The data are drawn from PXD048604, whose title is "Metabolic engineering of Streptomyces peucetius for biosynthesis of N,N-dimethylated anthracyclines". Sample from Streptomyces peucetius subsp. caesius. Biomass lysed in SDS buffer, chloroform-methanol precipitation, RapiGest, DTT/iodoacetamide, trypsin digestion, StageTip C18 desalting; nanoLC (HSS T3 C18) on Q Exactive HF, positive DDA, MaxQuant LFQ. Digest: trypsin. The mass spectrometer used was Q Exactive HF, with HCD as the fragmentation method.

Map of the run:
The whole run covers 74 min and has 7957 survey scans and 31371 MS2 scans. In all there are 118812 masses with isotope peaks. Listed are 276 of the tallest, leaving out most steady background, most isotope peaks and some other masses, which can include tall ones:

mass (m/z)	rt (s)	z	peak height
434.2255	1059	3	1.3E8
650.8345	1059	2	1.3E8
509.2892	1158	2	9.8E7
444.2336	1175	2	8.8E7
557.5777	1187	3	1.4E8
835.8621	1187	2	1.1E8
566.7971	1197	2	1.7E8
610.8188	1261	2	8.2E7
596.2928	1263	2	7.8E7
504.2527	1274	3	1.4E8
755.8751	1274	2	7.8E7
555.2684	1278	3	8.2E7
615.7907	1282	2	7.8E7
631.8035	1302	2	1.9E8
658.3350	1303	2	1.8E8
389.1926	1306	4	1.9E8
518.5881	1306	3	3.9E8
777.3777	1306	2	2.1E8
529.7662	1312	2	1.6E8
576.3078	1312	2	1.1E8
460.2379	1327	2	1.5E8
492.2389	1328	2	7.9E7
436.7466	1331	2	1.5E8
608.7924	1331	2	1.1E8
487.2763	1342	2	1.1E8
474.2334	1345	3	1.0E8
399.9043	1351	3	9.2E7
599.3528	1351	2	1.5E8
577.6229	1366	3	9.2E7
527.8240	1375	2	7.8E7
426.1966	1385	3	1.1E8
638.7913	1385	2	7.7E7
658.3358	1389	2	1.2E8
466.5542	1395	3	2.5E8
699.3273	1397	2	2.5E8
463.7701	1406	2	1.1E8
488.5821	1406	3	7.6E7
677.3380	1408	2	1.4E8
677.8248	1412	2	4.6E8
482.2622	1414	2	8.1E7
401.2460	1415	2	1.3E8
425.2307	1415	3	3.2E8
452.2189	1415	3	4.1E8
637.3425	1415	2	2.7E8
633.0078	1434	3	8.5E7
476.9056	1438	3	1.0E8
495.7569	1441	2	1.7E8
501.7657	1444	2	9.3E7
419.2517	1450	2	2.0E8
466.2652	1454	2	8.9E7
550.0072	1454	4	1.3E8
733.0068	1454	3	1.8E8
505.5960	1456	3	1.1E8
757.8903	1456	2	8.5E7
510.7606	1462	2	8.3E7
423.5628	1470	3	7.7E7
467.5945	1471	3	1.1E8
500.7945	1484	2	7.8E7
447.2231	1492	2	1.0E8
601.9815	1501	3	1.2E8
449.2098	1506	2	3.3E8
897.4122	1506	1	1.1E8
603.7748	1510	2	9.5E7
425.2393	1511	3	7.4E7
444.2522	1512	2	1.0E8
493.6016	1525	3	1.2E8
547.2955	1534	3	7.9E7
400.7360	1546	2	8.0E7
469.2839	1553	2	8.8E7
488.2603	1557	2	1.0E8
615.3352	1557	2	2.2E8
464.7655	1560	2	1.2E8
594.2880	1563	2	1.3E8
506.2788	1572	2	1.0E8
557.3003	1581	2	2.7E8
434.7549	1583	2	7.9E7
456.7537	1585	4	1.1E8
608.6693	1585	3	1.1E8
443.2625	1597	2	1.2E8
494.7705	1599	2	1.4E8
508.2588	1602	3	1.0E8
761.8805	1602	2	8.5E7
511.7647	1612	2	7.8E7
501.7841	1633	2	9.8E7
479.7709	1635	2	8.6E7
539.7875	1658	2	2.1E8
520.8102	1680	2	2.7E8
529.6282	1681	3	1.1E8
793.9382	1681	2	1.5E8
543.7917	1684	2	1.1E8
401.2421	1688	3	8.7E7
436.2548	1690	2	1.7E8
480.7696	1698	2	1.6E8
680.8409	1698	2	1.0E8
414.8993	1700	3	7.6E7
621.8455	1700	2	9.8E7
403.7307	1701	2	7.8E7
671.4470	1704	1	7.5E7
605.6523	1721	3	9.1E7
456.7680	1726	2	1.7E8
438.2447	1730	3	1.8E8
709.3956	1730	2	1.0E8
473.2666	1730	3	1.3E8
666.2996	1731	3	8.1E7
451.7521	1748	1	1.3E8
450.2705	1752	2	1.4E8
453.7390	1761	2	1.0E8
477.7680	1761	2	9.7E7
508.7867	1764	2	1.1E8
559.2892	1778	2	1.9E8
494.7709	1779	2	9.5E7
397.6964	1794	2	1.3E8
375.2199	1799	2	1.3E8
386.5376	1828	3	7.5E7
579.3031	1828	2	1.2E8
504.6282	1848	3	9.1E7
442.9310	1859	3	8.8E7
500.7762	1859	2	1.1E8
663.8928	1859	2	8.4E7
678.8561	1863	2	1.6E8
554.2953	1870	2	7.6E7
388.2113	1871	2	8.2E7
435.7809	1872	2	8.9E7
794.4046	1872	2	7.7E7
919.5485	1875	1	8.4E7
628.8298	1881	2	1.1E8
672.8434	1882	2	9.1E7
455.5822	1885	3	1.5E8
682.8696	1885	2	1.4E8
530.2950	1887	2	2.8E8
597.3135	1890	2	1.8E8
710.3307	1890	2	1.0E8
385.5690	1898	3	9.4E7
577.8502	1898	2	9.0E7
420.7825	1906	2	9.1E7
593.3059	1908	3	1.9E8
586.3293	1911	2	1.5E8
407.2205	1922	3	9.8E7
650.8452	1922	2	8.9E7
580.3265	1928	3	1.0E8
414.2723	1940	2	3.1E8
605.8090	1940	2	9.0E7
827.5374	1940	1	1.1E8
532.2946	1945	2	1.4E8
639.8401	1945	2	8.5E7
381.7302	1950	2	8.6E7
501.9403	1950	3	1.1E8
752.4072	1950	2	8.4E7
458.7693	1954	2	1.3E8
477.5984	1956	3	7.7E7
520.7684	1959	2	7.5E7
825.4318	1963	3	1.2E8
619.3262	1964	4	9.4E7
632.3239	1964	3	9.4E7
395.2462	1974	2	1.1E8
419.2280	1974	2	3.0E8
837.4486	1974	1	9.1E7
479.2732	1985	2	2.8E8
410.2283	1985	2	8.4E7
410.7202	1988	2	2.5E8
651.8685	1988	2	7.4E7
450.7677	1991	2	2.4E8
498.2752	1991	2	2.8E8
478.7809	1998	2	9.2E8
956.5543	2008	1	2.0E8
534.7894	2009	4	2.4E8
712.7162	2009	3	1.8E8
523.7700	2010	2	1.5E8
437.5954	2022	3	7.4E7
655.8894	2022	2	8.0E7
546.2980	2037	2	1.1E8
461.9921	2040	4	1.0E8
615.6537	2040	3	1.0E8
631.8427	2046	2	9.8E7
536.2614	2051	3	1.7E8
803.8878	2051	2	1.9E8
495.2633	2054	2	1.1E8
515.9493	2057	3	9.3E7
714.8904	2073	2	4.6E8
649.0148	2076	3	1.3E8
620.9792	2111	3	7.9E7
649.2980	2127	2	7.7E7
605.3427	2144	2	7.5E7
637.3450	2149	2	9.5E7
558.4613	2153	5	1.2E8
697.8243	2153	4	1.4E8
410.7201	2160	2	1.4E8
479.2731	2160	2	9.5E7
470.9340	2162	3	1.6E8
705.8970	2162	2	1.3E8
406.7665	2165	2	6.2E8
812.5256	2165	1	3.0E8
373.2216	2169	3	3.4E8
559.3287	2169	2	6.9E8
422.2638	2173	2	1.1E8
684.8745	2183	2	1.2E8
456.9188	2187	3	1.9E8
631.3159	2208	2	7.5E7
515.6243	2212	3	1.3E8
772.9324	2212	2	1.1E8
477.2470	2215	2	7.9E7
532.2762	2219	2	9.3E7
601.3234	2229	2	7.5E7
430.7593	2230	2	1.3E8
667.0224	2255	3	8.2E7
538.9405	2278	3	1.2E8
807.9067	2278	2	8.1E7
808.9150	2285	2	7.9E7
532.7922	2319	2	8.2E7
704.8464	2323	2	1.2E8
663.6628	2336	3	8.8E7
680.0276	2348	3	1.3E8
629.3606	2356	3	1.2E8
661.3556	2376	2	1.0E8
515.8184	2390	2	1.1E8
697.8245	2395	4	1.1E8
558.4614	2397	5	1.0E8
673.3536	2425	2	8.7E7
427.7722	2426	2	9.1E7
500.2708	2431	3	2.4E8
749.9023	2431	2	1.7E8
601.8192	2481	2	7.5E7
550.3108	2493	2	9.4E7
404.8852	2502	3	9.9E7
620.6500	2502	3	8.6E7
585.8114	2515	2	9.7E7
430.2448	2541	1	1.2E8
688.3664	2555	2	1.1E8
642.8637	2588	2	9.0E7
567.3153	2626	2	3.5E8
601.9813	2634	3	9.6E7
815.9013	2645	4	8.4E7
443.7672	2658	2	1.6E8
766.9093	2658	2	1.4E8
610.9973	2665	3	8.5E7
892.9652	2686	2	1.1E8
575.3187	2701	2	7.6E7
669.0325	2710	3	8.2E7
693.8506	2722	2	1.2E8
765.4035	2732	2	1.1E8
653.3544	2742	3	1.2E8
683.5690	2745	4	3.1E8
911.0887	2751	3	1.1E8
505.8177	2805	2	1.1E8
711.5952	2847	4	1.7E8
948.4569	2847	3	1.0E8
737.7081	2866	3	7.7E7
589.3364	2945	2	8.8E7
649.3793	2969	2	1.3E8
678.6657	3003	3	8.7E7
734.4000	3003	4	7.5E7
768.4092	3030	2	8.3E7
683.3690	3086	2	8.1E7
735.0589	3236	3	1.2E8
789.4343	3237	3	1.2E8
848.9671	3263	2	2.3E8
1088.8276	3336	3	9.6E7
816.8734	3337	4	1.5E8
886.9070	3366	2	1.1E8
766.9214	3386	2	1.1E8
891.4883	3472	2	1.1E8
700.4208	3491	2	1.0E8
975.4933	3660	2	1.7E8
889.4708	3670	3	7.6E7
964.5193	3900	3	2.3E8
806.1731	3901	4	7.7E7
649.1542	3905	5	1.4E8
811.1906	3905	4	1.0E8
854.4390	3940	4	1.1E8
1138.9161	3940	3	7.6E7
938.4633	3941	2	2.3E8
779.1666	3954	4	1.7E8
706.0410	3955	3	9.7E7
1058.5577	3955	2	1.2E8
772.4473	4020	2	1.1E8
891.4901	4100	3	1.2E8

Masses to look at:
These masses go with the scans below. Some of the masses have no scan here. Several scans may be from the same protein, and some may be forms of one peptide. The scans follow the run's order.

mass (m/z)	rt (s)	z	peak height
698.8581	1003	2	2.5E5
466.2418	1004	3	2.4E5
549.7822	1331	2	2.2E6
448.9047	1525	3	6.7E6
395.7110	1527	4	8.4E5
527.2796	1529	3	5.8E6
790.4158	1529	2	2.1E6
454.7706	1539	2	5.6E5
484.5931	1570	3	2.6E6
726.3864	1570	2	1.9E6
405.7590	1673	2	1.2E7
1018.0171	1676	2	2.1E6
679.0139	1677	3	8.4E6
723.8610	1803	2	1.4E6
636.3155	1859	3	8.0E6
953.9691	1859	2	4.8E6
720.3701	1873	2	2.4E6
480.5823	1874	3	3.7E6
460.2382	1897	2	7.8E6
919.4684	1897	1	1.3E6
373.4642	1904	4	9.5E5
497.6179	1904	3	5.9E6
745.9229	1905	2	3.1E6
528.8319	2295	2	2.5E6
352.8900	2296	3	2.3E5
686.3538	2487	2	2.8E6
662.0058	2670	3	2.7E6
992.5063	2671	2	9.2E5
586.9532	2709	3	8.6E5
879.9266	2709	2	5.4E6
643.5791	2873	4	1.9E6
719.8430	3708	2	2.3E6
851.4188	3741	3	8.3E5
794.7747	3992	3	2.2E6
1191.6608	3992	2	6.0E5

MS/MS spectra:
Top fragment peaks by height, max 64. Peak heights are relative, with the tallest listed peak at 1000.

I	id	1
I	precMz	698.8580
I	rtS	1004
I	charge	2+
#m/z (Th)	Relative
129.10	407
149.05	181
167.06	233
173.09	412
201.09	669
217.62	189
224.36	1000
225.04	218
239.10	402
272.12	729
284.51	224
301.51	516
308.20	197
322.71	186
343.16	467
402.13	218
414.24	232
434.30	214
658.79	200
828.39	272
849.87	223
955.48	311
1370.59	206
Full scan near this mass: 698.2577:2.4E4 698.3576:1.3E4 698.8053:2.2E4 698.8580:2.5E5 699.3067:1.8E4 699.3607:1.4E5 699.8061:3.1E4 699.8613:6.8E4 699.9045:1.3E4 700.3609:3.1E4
Suggested sequence: AEAAVKAEHDEVK (0.90)
Source protein: Protein translocase subunit SecA (secA, A0ABY6I8V9)
Peak annotations: y1-H2O 129.10 | a2 173.09 | b2 201.09 | b3 272.12 | b4 343.16 | y8 955.48

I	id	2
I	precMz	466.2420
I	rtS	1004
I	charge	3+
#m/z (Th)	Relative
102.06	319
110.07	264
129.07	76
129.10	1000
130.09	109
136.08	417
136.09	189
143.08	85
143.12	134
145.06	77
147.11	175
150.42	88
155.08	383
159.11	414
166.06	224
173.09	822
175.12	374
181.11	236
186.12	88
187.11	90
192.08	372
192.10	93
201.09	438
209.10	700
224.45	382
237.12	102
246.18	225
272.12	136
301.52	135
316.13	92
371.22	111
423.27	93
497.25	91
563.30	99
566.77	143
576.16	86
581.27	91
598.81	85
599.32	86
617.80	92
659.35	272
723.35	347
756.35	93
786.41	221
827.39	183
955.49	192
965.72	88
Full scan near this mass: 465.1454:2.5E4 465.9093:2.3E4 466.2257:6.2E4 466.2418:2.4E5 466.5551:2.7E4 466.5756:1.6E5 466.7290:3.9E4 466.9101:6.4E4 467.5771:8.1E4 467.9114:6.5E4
Same neutral mass as scan 1, at another charge and at about the same time. Shared peaks include that scan's b2, b3 and y8.
Suggested sequence: AEAAVKAEHDEVK (0.99)
Source protein: Protein translocase subunit SecA (secA, A0ABY6I8V9)
Peak annotations: Imm-E 102.06 | Imm-H 110.07 | y1-H2O 129.10 | y1-NH3 130.09 | y1 147.11 | a2 173.09 | b2 201.09 | y2 246.18 | b3 272.12 | y10^2+ 563.30 | y6 756.35 | y7 827.39 | y8 955.49

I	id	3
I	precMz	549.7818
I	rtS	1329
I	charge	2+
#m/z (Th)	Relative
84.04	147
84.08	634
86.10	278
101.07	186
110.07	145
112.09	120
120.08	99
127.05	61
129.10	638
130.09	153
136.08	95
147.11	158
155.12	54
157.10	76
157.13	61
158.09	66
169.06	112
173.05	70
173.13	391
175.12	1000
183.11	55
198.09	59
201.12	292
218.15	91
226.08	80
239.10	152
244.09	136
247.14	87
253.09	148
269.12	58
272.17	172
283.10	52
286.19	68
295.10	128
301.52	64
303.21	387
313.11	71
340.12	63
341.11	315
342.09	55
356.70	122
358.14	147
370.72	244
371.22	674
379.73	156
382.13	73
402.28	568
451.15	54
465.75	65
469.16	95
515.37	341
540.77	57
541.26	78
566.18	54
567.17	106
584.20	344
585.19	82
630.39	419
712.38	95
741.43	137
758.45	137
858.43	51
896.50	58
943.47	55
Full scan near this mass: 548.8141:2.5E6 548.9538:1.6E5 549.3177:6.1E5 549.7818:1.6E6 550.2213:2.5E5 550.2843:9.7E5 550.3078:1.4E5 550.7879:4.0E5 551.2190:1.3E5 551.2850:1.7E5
Suggested sequence: [-17.0265]-QGGDQDIVKR (0.99)
Peak annotations: a1 84.04 | Imm-K-NH3 84.08 | Imm-L/I 86.10 | Imm-Q 101.07 | Imm-R-NH3 112.09 | y1-NH3 158.09 | b2 169.06 | internal-GD 173.05 | y1 175.12 | a3 198.09 | b3 226.08 | internal-DQ 244.09 | y2-NH3 286.19 | y2 303.21 | b4 341.11 | internal-GGDQ 358.14 | y6-H2O^2+ 370.72 | y6-NH3^2+ 371.22 | y6^2+ 379.73 | y3 402.28 | b5-H2O 451.15 | y8^2+ 465.75 | b5 469.16 | y4 515.37 | parent-H2O^2+ 540.77 | parent-NH3^2+ 541.26 | b6-NH3 567.17 | b6 584.20 | y5 630.39 | y6-NH3 741.43 | y6 758.45

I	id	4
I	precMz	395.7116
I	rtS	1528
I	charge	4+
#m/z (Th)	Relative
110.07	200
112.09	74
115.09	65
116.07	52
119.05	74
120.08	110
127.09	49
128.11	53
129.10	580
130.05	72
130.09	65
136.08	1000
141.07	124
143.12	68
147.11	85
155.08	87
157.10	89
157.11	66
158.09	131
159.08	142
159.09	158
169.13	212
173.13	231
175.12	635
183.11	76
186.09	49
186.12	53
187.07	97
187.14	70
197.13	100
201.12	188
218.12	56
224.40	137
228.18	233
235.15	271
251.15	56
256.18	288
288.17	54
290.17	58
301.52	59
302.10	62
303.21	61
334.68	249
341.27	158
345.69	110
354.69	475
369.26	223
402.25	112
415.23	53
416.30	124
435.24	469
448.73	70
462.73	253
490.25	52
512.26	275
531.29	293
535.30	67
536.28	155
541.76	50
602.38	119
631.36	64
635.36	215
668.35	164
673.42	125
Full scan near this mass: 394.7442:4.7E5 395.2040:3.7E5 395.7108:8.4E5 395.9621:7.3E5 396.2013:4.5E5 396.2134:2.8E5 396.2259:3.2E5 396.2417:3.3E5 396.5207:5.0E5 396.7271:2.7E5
Suggested sequence: RVLEGEDLHEQVR (0.99)
Source protein: Protein translocase subunit SecA (secA, A0ABY6I8V9)
Peak annotations: Imm-H 110.07 | Imm-R-NH3 112.09 | y1-H2O 157.11 | y1-NH3 158.09 | y1 175.12 | a2 228.18 | b2 256.18 | internal-GED 302.10 | y5^2+ 334.68 | a3 341.27 | b3 369.26 | y3 402.25 | y7^2+ 448.73 | y4 531.29 | y9^2+ 541.76 | y5 668.35

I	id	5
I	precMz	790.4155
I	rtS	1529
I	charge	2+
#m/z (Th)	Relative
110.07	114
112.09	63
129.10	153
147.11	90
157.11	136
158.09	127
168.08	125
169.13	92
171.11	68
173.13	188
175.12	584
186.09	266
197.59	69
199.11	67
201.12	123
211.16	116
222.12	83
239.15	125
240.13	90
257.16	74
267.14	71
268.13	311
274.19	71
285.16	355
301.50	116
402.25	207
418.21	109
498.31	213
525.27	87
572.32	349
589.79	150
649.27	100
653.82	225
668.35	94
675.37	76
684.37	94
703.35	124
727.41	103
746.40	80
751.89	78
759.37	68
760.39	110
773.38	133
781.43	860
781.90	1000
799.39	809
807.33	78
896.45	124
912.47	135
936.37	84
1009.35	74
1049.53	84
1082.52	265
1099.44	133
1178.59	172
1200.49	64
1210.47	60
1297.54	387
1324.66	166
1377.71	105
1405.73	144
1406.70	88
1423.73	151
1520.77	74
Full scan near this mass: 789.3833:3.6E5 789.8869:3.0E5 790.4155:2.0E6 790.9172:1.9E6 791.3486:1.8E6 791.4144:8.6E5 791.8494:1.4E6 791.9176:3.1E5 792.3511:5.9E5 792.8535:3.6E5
The same neutral mass as scan 4, at another charge and at about the same time. The peaks in common include scan 4's y1, y3 and y5.
Suggested sequence: RVLEGEDLHEQVR (0.99)
Source protein: Protein translocase subunit SecA (secA, A0ABY6I8V9)
Peak annotations: Imm-H 110.07 | Imm-R-NH3 112.09 | y1-H2O 157.11 | y1-NH3 158.09 | y1 175.12 | b2-NH3 239.15 | y2-NH3 257.16 | y2 274.19 | y3 402.25 | b4 498.31 | b9^2+ 525.27 | b10^2+ 589.79 | b11^2+ 653.82 | y5 668.35 | b6 684.37 | b12^2+ 703.35 | y6 781.43 | parent-NH3^2+ 781.90 | b7 799.39 | y7 896.45 | b8 912.47 | b9 1049.53 | y9 1082.52 | b10 1178.59 | y11 1324.66 | a12 1377.71 | b12 1405.73 | y12-NH3 1406.70 | y12 1423.73
Apparently also in the isolation window: QGVPTYEC[+57.0215]NEDAAK [z=2] - y1 147.11 | b2 186.09 | b3 285.16 | y7 807.33 | y8 936.37 | y9 1099.44 | y10 1200.49 | y11 1297.54

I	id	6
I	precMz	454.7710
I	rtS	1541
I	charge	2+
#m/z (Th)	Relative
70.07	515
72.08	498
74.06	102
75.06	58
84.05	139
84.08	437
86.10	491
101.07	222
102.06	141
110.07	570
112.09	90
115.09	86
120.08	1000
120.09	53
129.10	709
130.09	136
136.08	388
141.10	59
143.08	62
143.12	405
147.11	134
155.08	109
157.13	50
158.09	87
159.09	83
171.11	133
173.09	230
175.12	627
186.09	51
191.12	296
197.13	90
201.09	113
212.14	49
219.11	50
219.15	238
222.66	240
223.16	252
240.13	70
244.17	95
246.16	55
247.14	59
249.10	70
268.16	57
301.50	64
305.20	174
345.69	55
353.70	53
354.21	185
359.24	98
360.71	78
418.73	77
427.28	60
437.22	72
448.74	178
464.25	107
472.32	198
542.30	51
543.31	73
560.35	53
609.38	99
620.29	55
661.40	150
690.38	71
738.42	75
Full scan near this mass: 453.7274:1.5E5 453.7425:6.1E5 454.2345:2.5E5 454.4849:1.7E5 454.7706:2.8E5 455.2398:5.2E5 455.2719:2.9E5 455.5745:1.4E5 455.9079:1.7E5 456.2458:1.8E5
Suggested sequence: AVEHLLAR (0.99)
Source protein: Squalene--hopene cyclase (shc, A0ABY6IFJ4)
Peak annotations: Imm-V 72.08 | Imm-E-H2O 84.05 | Imm-L/I 86.10 | Imm-E 102.06 | Imm-H 110.07 | Imm-R-NH3 112.09 | a2 143.12 | y1-NH3 158.09 | b2 171.11 | y1 175.12 | b4^2+ 219.11 | y2 246.16 | y5^2+ 305.20 | y3 359.24 | y6-H2O^2+ 360.71 | b4 437.22 | y4 472.32 | y5 609.38 | y6 738.42

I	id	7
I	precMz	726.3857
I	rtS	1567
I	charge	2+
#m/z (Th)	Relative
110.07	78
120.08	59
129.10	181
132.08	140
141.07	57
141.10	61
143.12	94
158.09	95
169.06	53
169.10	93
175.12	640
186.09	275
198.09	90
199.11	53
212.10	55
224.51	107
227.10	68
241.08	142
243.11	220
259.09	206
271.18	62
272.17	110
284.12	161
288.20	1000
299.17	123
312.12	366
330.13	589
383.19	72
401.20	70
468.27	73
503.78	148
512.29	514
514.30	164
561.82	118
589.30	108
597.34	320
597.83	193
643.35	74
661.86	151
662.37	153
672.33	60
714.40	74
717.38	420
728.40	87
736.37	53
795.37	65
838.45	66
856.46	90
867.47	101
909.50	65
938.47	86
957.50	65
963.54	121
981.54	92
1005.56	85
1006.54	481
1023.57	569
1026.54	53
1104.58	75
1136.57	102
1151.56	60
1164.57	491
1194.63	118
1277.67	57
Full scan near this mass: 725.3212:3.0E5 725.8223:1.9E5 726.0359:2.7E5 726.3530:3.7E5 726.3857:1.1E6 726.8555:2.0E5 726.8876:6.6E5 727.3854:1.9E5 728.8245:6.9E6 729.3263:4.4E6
Suggested sequence: EEAVPAGAGRPEIR (0.99)
Source protein: Protein translocase subunit SecA (secA, A0ABY6I8V9)
Peak annotations: internal-PA-CO 141.10 | y1-NH3 158.09 | internal-PA 169.10 | y1 175.12 | internal-GAG 186.09 | internal-PE-CO 199.11 | internal-PE 227.10 | b2-H2O 241.08 | b2 259.09 | y2-NH3 271.18 | y2 288.20 | b3-H2O 312.12 | b3 330.13 | y10-NH3^2+ 503.78 | y10^2+ 512.29 | y4 514.30 | y11^2+ 561.82 | y12^2+ 597.34 | y13^2+ 661.86 | y13^2+ 13C 662.37 | parent-H2O^2+ 717.38 | y8-NH3 838.45 | y9-NH3 909.50 | b10 938.47 | y10-H2O 1005.56 | y10-NH3 1006.54 | y10 1023.57 | a12 1136.57 | b12 1164.57

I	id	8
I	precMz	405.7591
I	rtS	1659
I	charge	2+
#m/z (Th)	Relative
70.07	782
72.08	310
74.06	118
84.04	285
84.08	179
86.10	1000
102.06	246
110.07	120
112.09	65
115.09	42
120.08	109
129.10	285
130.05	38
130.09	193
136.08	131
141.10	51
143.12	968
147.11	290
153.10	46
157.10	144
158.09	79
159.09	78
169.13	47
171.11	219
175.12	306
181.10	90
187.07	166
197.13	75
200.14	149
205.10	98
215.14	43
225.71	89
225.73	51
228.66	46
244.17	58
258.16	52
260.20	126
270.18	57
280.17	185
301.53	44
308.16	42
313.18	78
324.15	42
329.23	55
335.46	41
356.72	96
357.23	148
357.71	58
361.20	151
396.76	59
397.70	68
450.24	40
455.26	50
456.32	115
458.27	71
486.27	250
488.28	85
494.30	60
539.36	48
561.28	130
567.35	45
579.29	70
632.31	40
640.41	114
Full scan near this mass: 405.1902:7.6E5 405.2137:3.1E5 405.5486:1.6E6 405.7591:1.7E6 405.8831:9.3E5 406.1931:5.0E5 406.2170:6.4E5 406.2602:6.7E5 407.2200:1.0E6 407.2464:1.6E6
Suggested sequence: VASPVLPK (0.85)
Peak annotations: Imm-P 70.07 | Imm-V 72.08 | Imm-K-NH3 84.08 | Imm-L/I 86.10 | y1-H2O 129.10 | y1-NH3 130.09 | a2 143.12 | y1 147.11 | b2-H2O 153.10 | internal-PV-CO 169.13 | b2 171.11 | internal-PV 197.13 | y4^2+ 228.66 | y2 244.17 | parent-H2O^2+ 396.76 | y4 456.32 | a6 539.36 | b6 567.35 | y6 640.41

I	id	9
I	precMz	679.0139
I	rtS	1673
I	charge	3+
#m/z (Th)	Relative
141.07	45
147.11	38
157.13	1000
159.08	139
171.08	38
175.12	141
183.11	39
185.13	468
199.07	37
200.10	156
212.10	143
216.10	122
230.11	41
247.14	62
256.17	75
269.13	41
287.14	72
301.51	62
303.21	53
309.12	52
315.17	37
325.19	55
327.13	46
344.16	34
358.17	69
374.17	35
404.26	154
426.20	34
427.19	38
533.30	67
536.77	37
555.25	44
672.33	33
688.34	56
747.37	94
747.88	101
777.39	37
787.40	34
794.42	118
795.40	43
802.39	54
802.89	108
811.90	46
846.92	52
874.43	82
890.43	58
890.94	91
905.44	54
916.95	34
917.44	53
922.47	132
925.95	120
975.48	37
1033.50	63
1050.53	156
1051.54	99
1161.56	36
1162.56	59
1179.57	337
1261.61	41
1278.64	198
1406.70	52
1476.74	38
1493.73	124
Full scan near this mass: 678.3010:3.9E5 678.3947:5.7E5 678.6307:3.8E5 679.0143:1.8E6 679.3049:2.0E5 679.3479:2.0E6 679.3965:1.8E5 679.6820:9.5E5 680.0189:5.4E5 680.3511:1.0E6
Suggested sequence: AIASAQSQVEQQNFETRK (0.99)
Source protein: Protein translocase subunit SecA (secA, A0ABY6I8V9)
Peak annotations: internal-AS-H2O 141.07 | y1 147.11 | a2 157.13 | internal-AS 159.08 | b2 185.13 | internal-AQ 200.10 | internal-ASA-H2O 212.10 | internal-QS 216.10 | internal-ASA 230.11 | b3 256.17 | internal-SAQ-H2O 269.13 | internal-SAQ 287.14 | y2 303.21 | internal-SQV 315.17 | b4-H2O 325.19 | internal-ASAQ 358.17 | internal-SAQS 374.17 | y3 404.26 | y4 533.30 | y12^2+ 747.37 | y6-NH3 777.39 | y6 794.42 | y13-H2O^2+ 802.39 | y13-NH3^2+ 802.89 | y14^2+ 846.92 | y15^2+ 890.43 | y15^2+ 13C 890.94 | y7-NH3 905.44 | y16-H2O^2+ 916.95 | y16-NH3^2+ 917.44 | y7 922.47 | y16^2+ 925.95 | y8-NH3 1033.50 | y8 1050.53 | y9-H2O 1161.56 | y9-NH3 1162.56 | y9 1179.57 | y10-NH3 1261.61 | y10 1278.64 | y11 1406.70 | y12 1493.73

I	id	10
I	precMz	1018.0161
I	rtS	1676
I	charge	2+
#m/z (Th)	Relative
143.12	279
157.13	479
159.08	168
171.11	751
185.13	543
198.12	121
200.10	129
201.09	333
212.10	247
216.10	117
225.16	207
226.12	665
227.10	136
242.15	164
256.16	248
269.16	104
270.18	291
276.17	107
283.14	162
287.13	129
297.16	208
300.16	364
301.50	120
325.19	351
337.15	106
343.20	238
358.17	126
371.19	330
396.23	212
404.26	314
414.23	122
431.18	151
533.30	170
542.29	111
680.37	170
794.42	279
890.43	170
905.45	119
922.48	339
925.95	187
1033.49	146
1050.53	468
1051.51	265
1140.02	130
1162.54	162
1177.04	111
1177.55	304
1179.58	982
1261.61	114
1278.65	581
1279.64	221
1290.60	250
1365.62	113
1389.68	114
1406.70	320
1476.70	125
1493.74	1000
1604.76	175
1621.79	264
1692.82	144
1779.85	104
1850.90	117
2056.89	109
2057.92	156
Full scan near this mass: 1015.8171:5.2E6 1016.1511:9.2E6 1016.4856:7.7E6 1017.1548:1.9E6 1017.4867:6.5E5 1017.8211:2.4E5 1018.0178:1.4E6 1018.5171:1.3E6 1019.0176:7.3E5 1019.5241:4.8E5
Same neutral mass as scan 9, in a different charge state and at about the same time. The peaks in common include scan 9's y7, y8, y9, y10, y11, y12, y15^2+ and y16^2+.
Suggested sequence: AIASAQSQVEQQNFETRK (0.99)
Source protein: Protein translocase subunit SecA (secA, A0ABY6I8V9)
Peak annotations: a2 157.13 | internal-AS 159.08 | b2 185.13 | internal-AQ 200.10 | internal-QS 216.10 | b3 256.16 | internal-SAQ 287.13 | b4-H2O 325.19 | b4 343.20 | internal-ASAQ 358.17 | b5-H2O 396.23 | y3 404.26 | b5 414.23 | y4 533.30 | b6 542.29 | y5 680.37 | y6 794.42 | y15^2+ 890.43 | y7-NH3 905.45 | y7 922.48 | y16^2+ 925.95 | y8-NH3 1033.49 | y8 1050.53 | y9-NH3 1162.54 | y9 1179.58 | y10-NH3 1261.61 | y10 1278.65 | y11-NH3 1389.68 | y11 1406.70 | y12-NH3 1476.70 | y12 1493.74 | y13-NH3 1604.76 | y13 1621.79 | y14 1692.82 | y15 1779.85 | y16 1850.90

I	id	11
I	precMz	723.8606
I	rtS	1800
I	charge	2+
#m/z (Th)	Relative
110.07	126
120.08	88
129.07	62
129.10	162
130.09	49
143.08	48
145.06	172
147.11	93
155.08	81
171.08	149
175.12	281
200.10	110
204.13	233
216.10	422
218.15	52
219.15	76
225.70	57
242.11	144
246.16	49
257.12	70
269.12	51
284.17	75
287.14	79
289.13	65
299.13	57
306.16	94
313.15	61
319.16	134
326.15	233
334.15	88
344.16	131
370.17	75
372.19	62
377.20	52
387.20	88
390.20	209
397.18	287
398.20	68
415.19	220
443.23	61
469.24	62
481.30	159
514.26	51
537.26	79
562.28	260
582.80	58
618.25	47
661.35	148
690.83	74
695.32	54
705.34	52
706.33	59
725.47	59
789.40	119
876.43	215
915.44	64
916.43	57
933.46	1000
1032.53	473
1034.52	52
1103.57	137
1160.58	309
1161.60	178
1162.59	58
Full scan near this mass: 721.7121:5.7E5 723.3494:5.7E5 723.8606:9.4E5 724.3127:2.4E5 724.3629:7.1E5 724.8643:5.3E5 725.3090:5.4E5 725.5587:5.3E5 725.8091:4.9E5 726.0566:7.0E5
Suggested sequence: no reliable match

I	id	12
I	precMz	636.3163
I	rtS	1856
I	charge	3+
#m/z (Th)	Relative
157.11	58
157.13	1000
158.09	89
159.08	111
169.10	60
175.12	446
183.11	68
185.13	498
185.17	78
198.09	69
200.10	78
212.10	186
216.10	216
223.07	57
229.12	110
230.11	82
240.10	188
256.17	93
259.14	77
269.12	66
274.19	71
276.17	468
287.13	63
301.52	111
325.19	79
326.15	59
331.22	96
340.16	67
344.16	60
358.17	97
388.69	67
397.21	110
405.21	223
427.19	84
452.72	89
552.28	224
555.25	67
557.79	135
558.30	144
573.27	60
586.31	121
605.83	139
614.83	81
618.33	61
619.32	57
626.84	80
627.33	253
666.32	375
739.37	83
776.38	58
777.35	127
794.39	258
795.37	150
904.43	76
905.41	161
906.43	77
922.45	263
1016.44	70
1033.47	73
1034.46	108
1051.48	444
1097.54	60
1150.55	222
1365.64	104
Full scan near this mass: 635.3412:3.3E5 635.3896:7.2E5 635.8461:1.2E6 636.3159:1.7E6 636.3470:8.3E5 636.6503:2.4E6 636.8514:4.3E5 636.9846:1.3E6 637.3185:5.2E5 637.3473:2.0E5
Against scan 10, this peptide measures about 128.09 Da lighter. Shared peaks include that scan's b2 and b3. Shifted by that mass: scan 10's y3 to 276.17 (y2 here), y4 to 405.21 (y3 here), y5 to 552.28 (y4 here), y6 to 666.32 (y5 here), y7 to 794.39 (y6 here).
Suggested sequence: AIASAQSQVEQQNFETR (0.99)
Source protein: Protein translocase subunit SecA (secA, A0ABY6I8V9)
Peak annotations: y1-H2O 157.11 | a2 157.13 | y1-NH3 158.09 | internal-AS 159.08 | y1 175.12 | b2 185.13 | internal-QS-H2O 198.09 | internal-AQ 200.10 | internal-ASA-H2O 212.10 | internal-QS 216.10 | internal-VE 229.12 | internal-ASA 230.11 | b3 256.17 | y2-NH3 259.14 | internal-SAQ-H2O 269.12 | y2 276.17 | internal-SAQ 287.13 | b4-H2O 325.19 | internal-QSQ-H2O 326.15 | internal-QSQ 344.16 | internal-ASAQ 358.17 | y6-H2O^2+ 388.69 | y3 405.21 | y7-H2O^2+ 452.72 | y4 552.28 | y5 666.32 | b8-H2O 739.37 | y6-NH3 777.35 | y6 794.39 | y7-H2O 904.43 | y7-NH3 905.41 | y7 922.45 | y8-H2O 1033.47 | y8-NH3 1034.46 | y8 1051.48 | y9 1150.55 | y11 1365.64

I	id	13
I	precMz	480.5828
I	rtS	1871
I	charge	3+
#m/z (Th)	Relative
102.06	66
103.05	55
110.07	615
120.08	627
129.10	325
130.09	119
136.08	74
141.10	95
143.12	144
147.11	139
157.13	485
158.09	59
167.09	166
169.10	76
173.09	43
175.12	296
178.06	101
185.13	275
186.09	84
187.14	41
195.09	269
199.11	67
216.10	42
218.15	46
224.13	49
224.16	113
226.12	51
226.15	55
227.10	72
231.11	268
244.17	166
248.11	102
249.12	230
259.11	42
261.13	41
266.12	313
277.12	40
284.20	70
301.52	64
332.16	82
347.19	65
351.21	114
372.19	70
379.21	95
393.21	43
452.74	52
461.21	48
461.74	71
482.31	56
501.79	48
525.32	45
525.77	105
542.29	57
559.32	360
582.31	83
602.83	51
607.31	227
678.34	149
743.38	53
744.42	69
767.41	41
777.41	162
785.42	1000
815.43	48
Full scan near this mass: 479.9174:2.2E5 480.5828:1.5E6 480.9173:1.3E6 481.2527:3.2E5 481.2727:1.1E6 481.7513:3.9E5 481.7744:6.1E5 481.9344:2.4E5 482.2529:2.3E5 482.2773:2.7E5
Suggested sequence: EFLAGHPEPTSVR (0.99)
Peak annotations: a1 102.06 | Imm-H 110.07 | Imm-F 120.08 | internal-LA-CO 157.13 | y1-NH3 158.09 | internal-GH-CO 167.09 | y1 175.12 | internal-LA 185.13 | internal-GH 195.09 | internal-PT 199.11 | internal-PE 227.10 | a2 249.12 | b2-H2O 259.11 | internal-AGH 266.12 | b2 277.12 | b3-H2O 372.19 | internal-LAGH 379.21 | y7^2+ 393.21 | y8-H2O^2+ 452.74 | y8^2+ 461.74 | y10^2+ 525.77 | y5-NH3 542.29 | y5 559.32 | y11^2+ 582.31 | y7-H2O 767.41 | y7 785.42

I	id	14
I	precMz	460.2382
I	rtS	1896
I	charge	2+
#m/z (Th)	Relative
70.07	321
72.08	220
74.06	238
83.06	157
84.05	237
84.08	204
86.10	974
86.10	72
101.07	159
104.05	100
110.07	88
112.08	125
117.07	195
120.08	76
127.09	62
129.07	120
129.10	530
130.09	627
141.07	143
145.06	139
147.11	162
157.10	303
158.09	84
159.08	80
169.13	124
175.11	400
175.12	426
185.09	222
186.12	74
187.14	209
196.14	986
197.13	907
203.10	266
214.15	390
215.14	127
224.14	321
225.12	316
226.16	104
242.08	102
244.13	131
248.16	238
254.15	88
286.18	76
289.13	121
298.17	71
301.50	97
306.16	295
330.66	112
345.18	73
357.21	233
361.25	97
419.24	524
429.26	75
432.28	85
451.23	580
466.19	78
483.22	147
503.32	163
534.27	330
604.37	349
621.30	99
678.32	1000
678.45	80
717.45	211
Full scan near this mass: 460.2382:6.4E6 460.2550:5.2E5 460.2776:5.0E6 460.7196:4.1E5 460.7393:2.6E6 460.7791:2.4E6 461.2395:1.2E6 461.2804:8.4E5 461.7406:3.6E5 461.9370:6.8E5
Suggested sequence: QLGSDIMR (0.99)
Source protein: Protein translocase subunit SecA (secA, A0ABY6I8V9)
Peak annotations: Imm-Q-NH3 84.05 | Imm-L/I 86.10 | a1 101.07 | Imm-M 104.05 | y1-NH3 158.09 | y1 175.12 | a2 214.15 | b2-H2O 224.14 | b2-NH3 225.12 | y2-NH3 289.13 | y2 306.16 | y6-H2O^2+ 330.66 | y3 419.24 | parent-H2O^2+ 451.23 | b5-H2O 483.22 | y4 534.27 | y5 621.30 | y6 678.32

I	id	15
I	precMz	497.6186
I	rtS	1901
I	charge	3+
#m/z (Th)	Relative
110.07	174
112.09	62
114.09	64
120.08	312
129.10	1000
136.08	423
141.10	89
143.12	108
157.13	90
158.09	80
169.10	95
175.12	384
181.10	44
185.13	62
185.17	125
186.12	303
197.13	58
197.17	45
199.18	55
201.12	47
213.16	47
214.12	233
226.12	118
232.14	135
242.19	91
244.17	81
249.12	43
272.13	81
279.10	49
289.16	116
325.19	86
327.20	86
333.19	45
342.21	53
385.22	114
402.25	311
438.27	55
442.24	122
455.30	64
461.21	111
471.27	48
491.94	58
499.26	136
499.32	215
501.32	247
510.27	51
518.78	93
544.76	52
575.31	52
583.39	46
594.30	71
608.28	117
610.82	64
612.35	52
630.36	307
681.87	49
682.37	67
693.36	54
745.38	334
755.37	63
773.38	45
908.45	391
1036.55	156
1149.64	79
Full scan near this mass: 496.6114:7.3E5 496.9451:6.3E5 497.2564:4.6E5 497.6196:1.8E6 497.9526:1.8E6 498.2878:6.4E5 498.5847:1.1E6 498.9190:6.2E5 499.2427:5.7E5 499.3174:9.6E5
Suggested sequence: KNVLKYDEVLNR (0.99)
Source protein: Protein translocase subunit SecA (secA, A0ABY6I8V9)
Peak annotations: Imm-R-NH3 112.09 | Imm-Y 136.08 | y1-NH3 158.09 | y1 175.12 | internal-VL-CO 185.17 | internal-NV-CO 186.12 | internal-VL 213.16 | internal-NV 214.12 | b2-NH3 226.12 | internal-LK 242.19 | y2-NH3 272.13 | internal-YD 279.10 | y2 289.16 | b3-NH3 325.19 | internal-NVL 327.20 | b3 342.21 | y3-NH3 385.22 | y3 402.25 | b4-NH3 438.27 | b4 455.30 | parent-NH3^3+ 491.94 | y4 501.32 | y8-NH3^2+ 510.27 | y8^2+ 518.78 | y9^2+ 575.31 | b5 583.39 | y5-H2O 612.35 | y5 630.36 | y11^2+ 681.87 | y11^2+ 13C 682.37 | y6 745.38 | y7 908.45 | y8 1036.55 | y9 1149.64

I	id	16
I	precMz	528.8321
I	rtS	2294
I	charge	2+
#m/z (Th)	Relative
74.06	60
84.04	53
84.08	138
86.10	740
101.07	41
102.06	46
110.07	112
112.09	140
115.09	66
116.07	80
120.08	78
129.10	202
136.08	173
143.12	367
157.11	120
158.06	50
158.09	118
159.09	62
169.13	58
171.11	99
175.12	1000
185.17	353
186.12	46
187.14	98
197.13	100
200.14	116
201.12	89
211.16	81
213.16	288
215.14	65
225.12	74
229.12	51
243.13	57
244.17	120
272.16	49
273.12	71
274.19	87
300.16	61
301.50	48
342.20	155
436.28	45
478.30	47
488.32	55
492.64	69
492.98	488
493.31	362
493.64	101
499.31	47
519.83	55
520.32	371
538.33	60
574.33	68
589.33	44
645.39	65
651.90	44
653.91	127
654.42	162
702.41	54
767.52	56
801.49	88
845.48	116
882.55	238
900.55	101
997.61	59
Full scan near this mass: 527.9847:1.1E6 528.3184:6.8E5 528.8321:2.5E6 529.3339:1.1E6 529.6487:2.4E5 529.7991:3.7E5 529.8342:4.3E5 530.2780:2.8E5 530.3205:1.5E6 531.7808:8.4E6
Suggested sequence: RVVLSVLDR (0.99)
Source protein: Protein translocase subunit SecA (secA, A0ABY6I8V9)
Peak annotations: Imm-L/I 86.10 | Imm-R-NH3 112.09 | y1-H2O 157.11 | y1-NH3 158.09 | y1 175.12 | y2-NH3 273.12 | parent-H2O^2+ 519.83 | parent-NH3^2+ 520.32 | b5-NH3 538.33 | y5 589.33 | b6 654.42 | y6 702.41 | b7 767.52 | y7 801.49 | b8 882.55 | y8 900.55

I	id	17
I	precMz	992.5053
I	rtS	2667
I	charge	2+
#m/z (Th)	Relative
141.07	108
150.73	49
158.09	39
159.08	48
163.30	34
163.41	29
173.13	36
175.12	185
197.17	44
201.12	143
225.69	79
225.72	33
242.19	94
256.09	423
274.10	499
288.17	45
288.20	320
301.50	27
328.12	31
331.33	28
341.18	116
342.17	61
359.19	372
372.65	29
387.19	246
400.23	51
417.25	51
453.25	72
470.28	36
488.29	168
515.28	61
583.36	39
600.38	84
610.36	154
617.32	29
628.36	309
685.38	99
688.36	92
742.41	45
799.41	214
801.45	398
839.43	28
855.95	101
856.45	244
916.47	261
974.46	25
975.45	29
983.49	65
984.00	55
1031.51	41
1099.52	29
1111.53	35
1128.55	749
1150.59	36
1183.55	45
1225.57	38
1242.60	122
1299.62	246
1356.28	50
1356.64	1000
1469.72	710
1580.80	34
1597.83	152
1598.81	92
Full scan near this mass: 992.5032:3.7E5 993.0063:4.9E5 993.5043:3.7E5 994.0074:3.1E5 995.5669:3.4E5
Suggested sequence: GTDIKLGGNPDDLAEAELR (0.99)
Source protein: Protein translocase subunit SecA (secA, A0ABY6I8V9)
Peak annotations: b2-H2O 141.07 | y1-NH3 158.09 | b2 159.08 | y1 175.12 | internal-IK 242.19 | b3-H2O 256.09 | b3 274.10 | y2 288.20 | internal-PDD 328.12 | a4 359.19 | b4 387.19 | y3 417.25 | y4-H2O 470.28 | y4 488.29 | b5 515.28 | a6 600.38 | b6-H2O 610.36 | y5 617.32 | b6 628.36 | b7 685.38 | y6 688.36 | b8 742.41 | y15^2+ 799.41 | y7 801.45 | b9-NH3 839.43 | y16^2+ 855.95 | b9 856.45 | y8 916.47 | parent-H2O^2+ 983.49 | parent-NH3^2+ 984.00 | y9 1031.51 | y10-NH3 1111.53 | y10 1128.55 | b12 1183.55 | y11-NH3 1225.57 | y11 1242.60 | y12 1299.62 | y13 1356.64 | y14 1469.72 | y15-NH3 1580.80 | y15 1597.83

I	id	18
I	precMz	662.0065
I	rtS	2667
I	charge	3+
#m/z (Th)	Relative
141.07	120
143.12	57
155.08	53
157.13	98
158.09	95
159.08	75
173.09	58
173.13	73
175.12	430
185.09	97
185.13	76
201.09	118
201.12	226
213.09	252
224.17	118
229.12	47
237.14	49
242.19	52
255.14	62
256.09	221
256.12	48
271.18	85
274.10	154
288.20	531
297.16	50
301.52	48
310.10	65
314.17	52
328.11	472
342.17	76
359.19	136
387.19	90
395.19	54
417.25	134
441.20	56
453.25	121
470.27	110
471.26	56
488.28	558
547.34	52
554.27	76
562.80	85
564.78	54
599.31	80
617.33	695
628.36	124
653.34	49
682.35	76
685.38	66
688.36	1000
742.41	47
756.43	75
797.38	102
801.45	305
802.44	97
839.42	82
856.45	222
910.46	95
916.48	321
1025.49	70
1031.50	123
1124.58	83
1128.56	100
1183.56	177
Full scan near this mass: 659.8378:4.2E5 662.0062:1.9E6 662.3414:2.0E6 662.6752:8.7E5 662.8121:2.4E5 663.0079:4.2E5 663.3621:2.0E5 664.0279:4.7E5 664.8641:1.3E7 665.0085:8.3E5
The same neutral mass as scan 17, at another charge and at about the same time. Recurring here: scan 17's y3, y4, y5, y6, y7, y8, y9 and y10.
Suggested sequence: GTDIKLGGNPDDLAEAELR (0.99)
Source protein: Protein translocase subunit SecA (secA, A0ABY6I8V9)
Peak annotations: b2-H2O 141.07 | internal-LA-CO 157.13 | y1-NH3 158.09 | b2 159.08 | internal-AE-CO 173.09 | y1 175.12 | internal-PD-CO 185.09 | internal-LA 185.13 | internal-AE 201.09 | internal-DI-CO 201.12 | internal-PD 213.09 | internal-DI 229.12 | internal-IK 242.19 | b3-H2O 256.09 | y2-NH3 271.18 | b3 274.10 | y2 288.20 | internal-LAE 314.17 | internal-PDD 328.11 | a4 359.19 | b4 387.19 | y3 417.25 | internal-PDDL 441.20 | y4-H2O 470.27 | y4-NH3 471.26 | y4 488.28 | y10^2+ 564.78 | y5-H2O 599.31 | y5 617.33 | b6 628.36 | b7 685.38 | y6 688.36 | b8 742.41 | y7 801.45 | b9-NH3 839.42 | b9 856.45 | y8 916.48 | y9 1031.50 | y10 1128.56 | b12 1183.56

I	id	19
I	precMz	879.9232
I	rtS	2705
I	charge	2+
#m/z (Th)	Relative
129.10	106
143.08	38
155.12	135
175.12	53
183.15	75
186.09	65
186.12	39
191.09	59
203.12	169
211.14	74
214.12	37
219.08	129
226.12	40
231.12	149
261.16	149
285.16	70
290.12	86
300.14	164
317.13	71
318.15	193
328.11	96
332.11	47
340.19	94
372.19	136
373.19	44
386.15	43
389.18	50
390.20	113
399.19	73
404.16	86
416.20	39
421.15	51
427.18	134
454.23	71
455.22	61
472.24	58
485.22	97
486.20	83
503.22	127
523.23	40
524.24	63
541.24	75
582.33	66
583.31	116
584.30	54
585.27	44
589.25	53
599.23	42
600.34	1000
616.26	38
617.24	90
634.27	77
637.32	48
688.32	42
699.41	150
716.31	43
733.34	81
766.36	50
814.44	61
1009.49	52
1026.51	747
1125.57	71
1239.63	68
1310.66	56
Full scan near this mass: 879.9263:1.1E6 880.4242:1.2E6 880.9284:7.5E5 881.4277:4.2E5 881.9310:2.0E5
Suggested sequence: VMSMANVPDDVPIENK (0.99)
Source protein: Protein translocase subunit SecA (secA, A0ABY6I8V9)
Peak annotations: y1-H2O 129.10 | internal-PI-CO 183.15 | internal-AN 186.09 | internal-NV-CO 186.12 | internal-MS-CO 191.09 | a2 203.12 | internal-PI 211.14 | internal-NV 214.12 | internal-MS 219.08 | b2 231.12 | y2 261.16 | internal-ANV 285.16 | internal-SMA 290.12 | b3-H2O 300.14 | internal-MAN 317.13 | b3 318.15 | internal-PDD 328.11 | internal-PIE 340.19 | y3-H2O 372.19 | y3 390.20 | internal-SMAN 404.16 | internal-MANV 416.20 | internal-VPDD 427.18 | internal-PIEN 454.23 | internal-PDDVP 524.24 | y5-H2O 582.33 | y5-NH3 583.31 | y5 600.34 | b6-H2O 616.26 | b6-NH3 617.24 | b6 634.27 | internal-PDDVPI 637.32 | y6 699.41 | b7-NH3 716.31 | b7 733.34 | y7 814.44 | y9-NH3 1009.49 | y9 1026.51 | y10 1125.57 | y11 1239.63 | y12 1310.66

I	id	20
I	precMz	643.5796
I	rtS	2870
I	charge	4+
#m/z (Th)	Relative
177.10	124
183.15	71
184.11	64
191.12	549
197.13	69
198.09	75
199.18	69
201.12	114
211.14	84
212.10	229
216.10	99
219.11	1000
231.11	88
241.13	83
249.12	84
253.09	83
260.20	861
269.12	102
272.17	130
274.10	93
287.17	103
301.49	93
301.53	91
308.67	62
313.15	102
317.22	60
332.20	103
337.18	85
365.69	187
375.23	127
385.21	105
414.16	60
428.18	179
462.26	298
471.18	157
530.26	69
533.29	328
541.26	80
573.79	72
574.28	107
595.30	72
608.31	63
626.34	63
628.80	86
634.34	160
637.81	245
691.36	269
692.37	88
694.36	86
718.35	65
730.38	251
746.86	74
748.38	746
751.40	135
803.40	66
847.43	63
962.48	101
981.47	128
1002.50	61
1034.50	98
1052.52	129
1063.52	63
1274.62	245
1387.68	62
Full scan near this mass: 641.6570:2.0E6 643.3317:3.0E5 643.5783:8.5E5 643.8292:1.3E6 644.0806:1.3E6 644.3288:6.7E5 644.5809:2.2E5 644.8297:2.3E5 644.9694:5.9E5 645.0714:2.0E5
Suggested sequence: none found

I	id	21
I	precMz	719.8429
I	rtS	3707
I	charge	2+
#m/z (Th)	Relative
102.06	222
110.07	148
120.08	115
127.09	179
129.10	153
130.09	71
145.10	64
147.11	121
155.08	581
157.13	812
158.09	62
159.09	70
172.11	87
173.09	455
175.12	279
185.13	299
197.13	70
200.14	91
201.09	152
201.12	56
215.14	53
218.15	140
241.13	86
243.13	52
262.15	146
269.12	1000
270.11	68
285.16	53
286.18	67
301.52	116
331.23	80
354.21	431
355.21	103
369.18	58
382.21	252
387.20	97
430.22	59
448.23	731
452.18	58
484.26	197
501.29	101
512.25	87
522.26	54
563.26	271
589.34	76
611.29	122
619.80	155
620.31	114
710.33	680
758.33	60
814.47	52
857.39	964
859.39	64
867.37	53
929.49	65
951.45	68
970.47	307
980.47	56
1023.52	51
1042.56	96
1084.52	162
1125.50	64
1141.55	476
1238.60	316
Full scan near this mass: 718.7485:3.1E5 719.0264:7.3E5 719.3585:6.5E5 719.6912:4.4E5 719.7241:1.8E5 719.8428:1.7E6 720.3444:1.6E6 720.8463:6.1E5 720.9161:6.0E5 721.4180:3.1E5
Suggested sequence: AEPGNLFFDWSR (0.99)
Source protein: Antibiotic biosynthesis monooxygenase (OGH68_30315, A0ABY6IEA3)
Peak annotations: Imm-E 102.06 | Imm-F 120.08 | internal-PG-CO 127.09 | internal-PG 155.08 | y1-NH3 158.09 | Imm-W 159.09 | a2 173.09 | y1 175.12 | b2 201.09 | y2 262.15 | internal-PGN 269.12 | internal-GNL 285.16 | internal-PGNL 382.21 | y3-H2O 430.22 | y3 448.23 | b5-NH3 452.18 | y4 563.26 | y10-NH3^2+ 611.29 | y10^2+ 619.80 | y5 710.33 | y6 857.39 | y7 970.47 | y8 1084.52 | y9 1141.55 | y10 1238.60

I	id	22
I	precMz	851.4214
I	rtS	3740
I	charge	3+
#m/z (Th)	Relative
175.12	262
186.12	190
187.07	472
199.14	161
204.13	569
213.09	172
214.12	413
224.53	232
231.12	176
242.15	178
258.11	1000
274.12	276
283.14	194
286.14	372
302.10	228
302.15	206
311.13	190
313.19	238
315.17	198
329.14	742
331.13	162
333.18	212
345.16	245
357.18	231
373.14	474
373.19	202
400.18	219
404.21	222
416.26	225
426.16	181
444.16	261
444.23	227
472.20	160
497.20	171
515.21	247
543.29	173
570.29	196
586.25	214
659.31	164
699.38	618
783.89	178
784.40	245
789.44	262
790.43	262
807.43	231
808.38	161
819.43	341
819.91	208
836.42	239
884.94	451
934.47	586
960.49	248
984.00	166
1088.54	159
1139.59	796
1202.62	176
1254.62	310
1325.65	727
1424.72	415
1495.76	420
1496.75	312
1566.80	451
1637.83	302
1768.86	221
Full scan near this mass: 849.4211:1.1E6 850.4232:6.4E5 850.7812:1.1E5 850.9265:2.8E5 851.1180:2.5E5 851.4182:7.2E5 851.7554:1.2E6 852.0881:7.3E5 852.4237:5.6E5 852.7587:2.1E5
Suggested sequence: AAADADAVVMAAAVADFRPATYAEGK (0.99)
Peak annotations: a3 186.12 | internal-AD 187.07 | internal-VV 199.14 | y2 204.13 | b3 214.12 | internal-VM 231.12 | internal-AAV 242.15 | internal-AAD 258.11 | internal-MAA 274.12 | internal-DAV 286.14 | internal-DAD 302.10 | internal-VMA 302.15 | b4-H2O 311.13 | internal-AAAV 313.19 | y3-H2O 315.17 | b4 329.14 | y3 333.18 | internal-MAAA 345.16 | internal-ADAV 357.18 | internal-ADAD 373.14 | internal-VMAA 373.19 | b5 400.18 | y4 404.21 | b6-H2O 497.20 | b6 515.21 | y10^2+ 570.29 | b7 586.25 | y15^2+ 783.89 | y15^2+ 13C 784.40 | y16^2+ 819.43 | y8 836.42 | y17^2+ 884.94 | y18^2+ 934.47 | y19^2+ 984.00 | y10 1139.59 | y11 1254.62 | y12 1325.65 | y13 1424.72 | y14 1495.76 | y15 1566.80 | y16 1637.83 | y17 1768.86

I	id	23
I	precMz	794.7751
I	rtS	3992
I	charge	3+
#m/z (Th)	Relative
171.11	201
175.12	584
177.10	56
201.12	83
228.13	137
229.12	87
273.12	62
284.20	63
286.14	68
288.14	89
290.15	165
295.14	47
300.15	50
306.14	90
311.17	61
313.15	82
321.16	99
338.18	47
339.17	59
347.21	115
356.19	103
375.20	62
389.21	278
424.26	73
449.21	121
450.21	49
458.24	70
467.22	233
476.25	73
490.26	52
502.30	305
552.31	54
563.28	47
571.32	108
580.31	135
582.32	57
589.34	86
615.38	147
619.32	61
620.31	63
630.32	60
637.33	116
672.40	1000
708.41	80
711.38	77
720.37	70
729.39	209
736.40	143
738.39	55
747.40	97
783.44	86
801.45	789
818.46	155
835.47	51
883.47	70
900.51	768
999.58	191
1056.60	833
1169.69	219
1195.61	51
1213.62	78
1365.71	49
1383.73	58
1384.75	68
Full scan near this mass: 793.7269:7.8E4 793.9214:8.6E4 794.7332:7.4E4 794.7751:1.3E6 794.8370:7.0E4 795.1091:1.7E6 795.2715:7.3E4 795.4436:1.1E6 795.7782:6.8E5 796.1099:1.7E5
Suggested sequence: AVGFTLGTPGPSQLGVVEGLLVDR (0.85) or AVGFTLGTPGPSQLGVVEGILVDR (0.15)
The sequence fits with Ile and with Leu.
Peak annotations for the leading candidate: b2 171.11 | y1 175.12 | internal-VE-CO 201.12 | b3 228.13 | internal-VE 229.12 | y2-NH3 273.12 | internal-GLL 284.20 | internal-VEG 286.14 | internal-GFT-H2O 288.14 | y2 290.15 | internal-PSQ-H2O 295.14 | internal-EGL 300.15 | internal-GFT 306.14 | internal-PSQ 313.15 | internal-PGPS 339.17 | a4 347.21 | b4 375.20 | y3 389.21 | b5-H2O 458.24 | internal-PGPSQ 467.22 | b5 476.25 | y4 502.30 | b6-H2O 571.32 | internal-PGPSQL 580.31 | internal-PSQLGV 582.32 | b6 589.34 | y5 615.38 | y6 672.40 | b8-H2O 729.39 | b8 747.40 | y7-H2O 783.44 | y7 801.45 | y16^2+ 818.46 | b10-H2O 883.47 | y8 900.51 | y9 999.58 | y10 1056.60 | y11 1169.69 | b13-H2O 1195.61 | b13 1213.62 | b15-H2O 1365.71 | b15 1383.73

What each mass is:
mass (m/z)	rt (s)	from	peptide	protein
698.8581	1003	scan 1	AEAAVKAEHDEVK	secA
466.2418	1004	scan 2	AEAAVKAEHDEVK	secA
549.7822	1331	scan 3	[-17.0265]-QGGDQDIVKR	-
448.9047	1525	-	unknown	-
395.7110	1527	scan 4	RVLEGEDLHEQVR	secA
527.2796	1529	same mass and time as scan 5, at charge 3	RVLEGEDLHEQVR	secA
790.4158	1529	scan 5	RVLEGEDLHEQVR	secA
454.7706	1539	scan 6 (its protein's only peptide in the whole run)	AVEHLLAR	shc (rests on one peptide)
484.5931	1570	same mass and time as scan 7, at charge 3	EEAVPAGAGRPEIR	secA
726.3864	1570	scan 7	EEAVPAGAGRPEIR	secA
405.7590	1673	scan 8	VASPVLPK	-
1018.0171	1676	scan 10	AIASAQSQVEQQNFETRK	secA
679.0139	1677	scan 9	AIASAQSQVEQQNFETRK	secA
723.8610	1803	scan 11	unknown	-
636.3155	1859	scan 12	AIASAQSQVEQQNFETR	secA
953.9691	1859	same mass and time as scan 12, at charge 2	AIASAQSQVEQQNFETR	secA
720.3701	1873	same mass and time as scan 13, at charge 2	EFLAGHPEPTSVR	-
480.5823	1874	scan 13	EFLAGHPEPTSVR	-
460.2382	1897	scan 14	QLGSDIMR	secA
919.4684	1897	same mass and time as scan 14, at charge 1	QLGSDIMR	secA
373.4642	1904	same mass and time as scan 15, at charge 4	KNVLKYDEVLNR	secA
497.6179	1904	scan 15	KNVLKYDEVLNR	secA
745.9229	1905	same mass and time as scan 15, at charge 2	KNVLKYDEVLNR	secA
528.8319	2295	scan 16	RVVLSVLDR	secA
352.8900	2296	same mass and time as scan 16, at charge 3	RVVLSVLDR	secA
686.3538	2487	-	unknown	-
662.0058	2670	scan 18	GTDIKLGGNPDDLAEAELR	secA
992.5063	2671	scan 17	GTDIKLGGNPDDLAEAELR	secA
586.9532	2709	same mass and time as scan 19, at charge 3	VMSMANVPDDVPIENK	secA
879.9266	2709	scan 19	VMSMANVPDDVPIENK	secA
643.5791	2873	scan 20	unknown	-
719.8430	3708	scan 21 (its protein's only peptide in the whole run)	AEPGNLFFDWSR	Antibiotic biosynthesis monooxygenase (A0ABY6IEA3) (rests on one peptide)
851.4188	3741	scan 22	AAADADAVVMAAAVADFRPATYAEGK	-
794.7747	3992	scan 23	AVGFTLGTPGPSQLGVVEGLLVDR	-
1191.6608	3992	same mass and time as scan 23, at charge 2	AVGFTLGTPGPSQLGVVEGLLVDR	-

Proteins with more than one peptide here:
- Scans 1, 2, 4, 5, 7, 9, 10, 12, 14, 15, 16, 17, 18 and 19: 10 peptides of Protein translocase subunit SecA (secA, A0ABY6I8V9). These scans cover residues 502-520, 544-556, 613-628, 633-661, 672-684, 762-769, 774-782 and 862-875 of its 938 residues.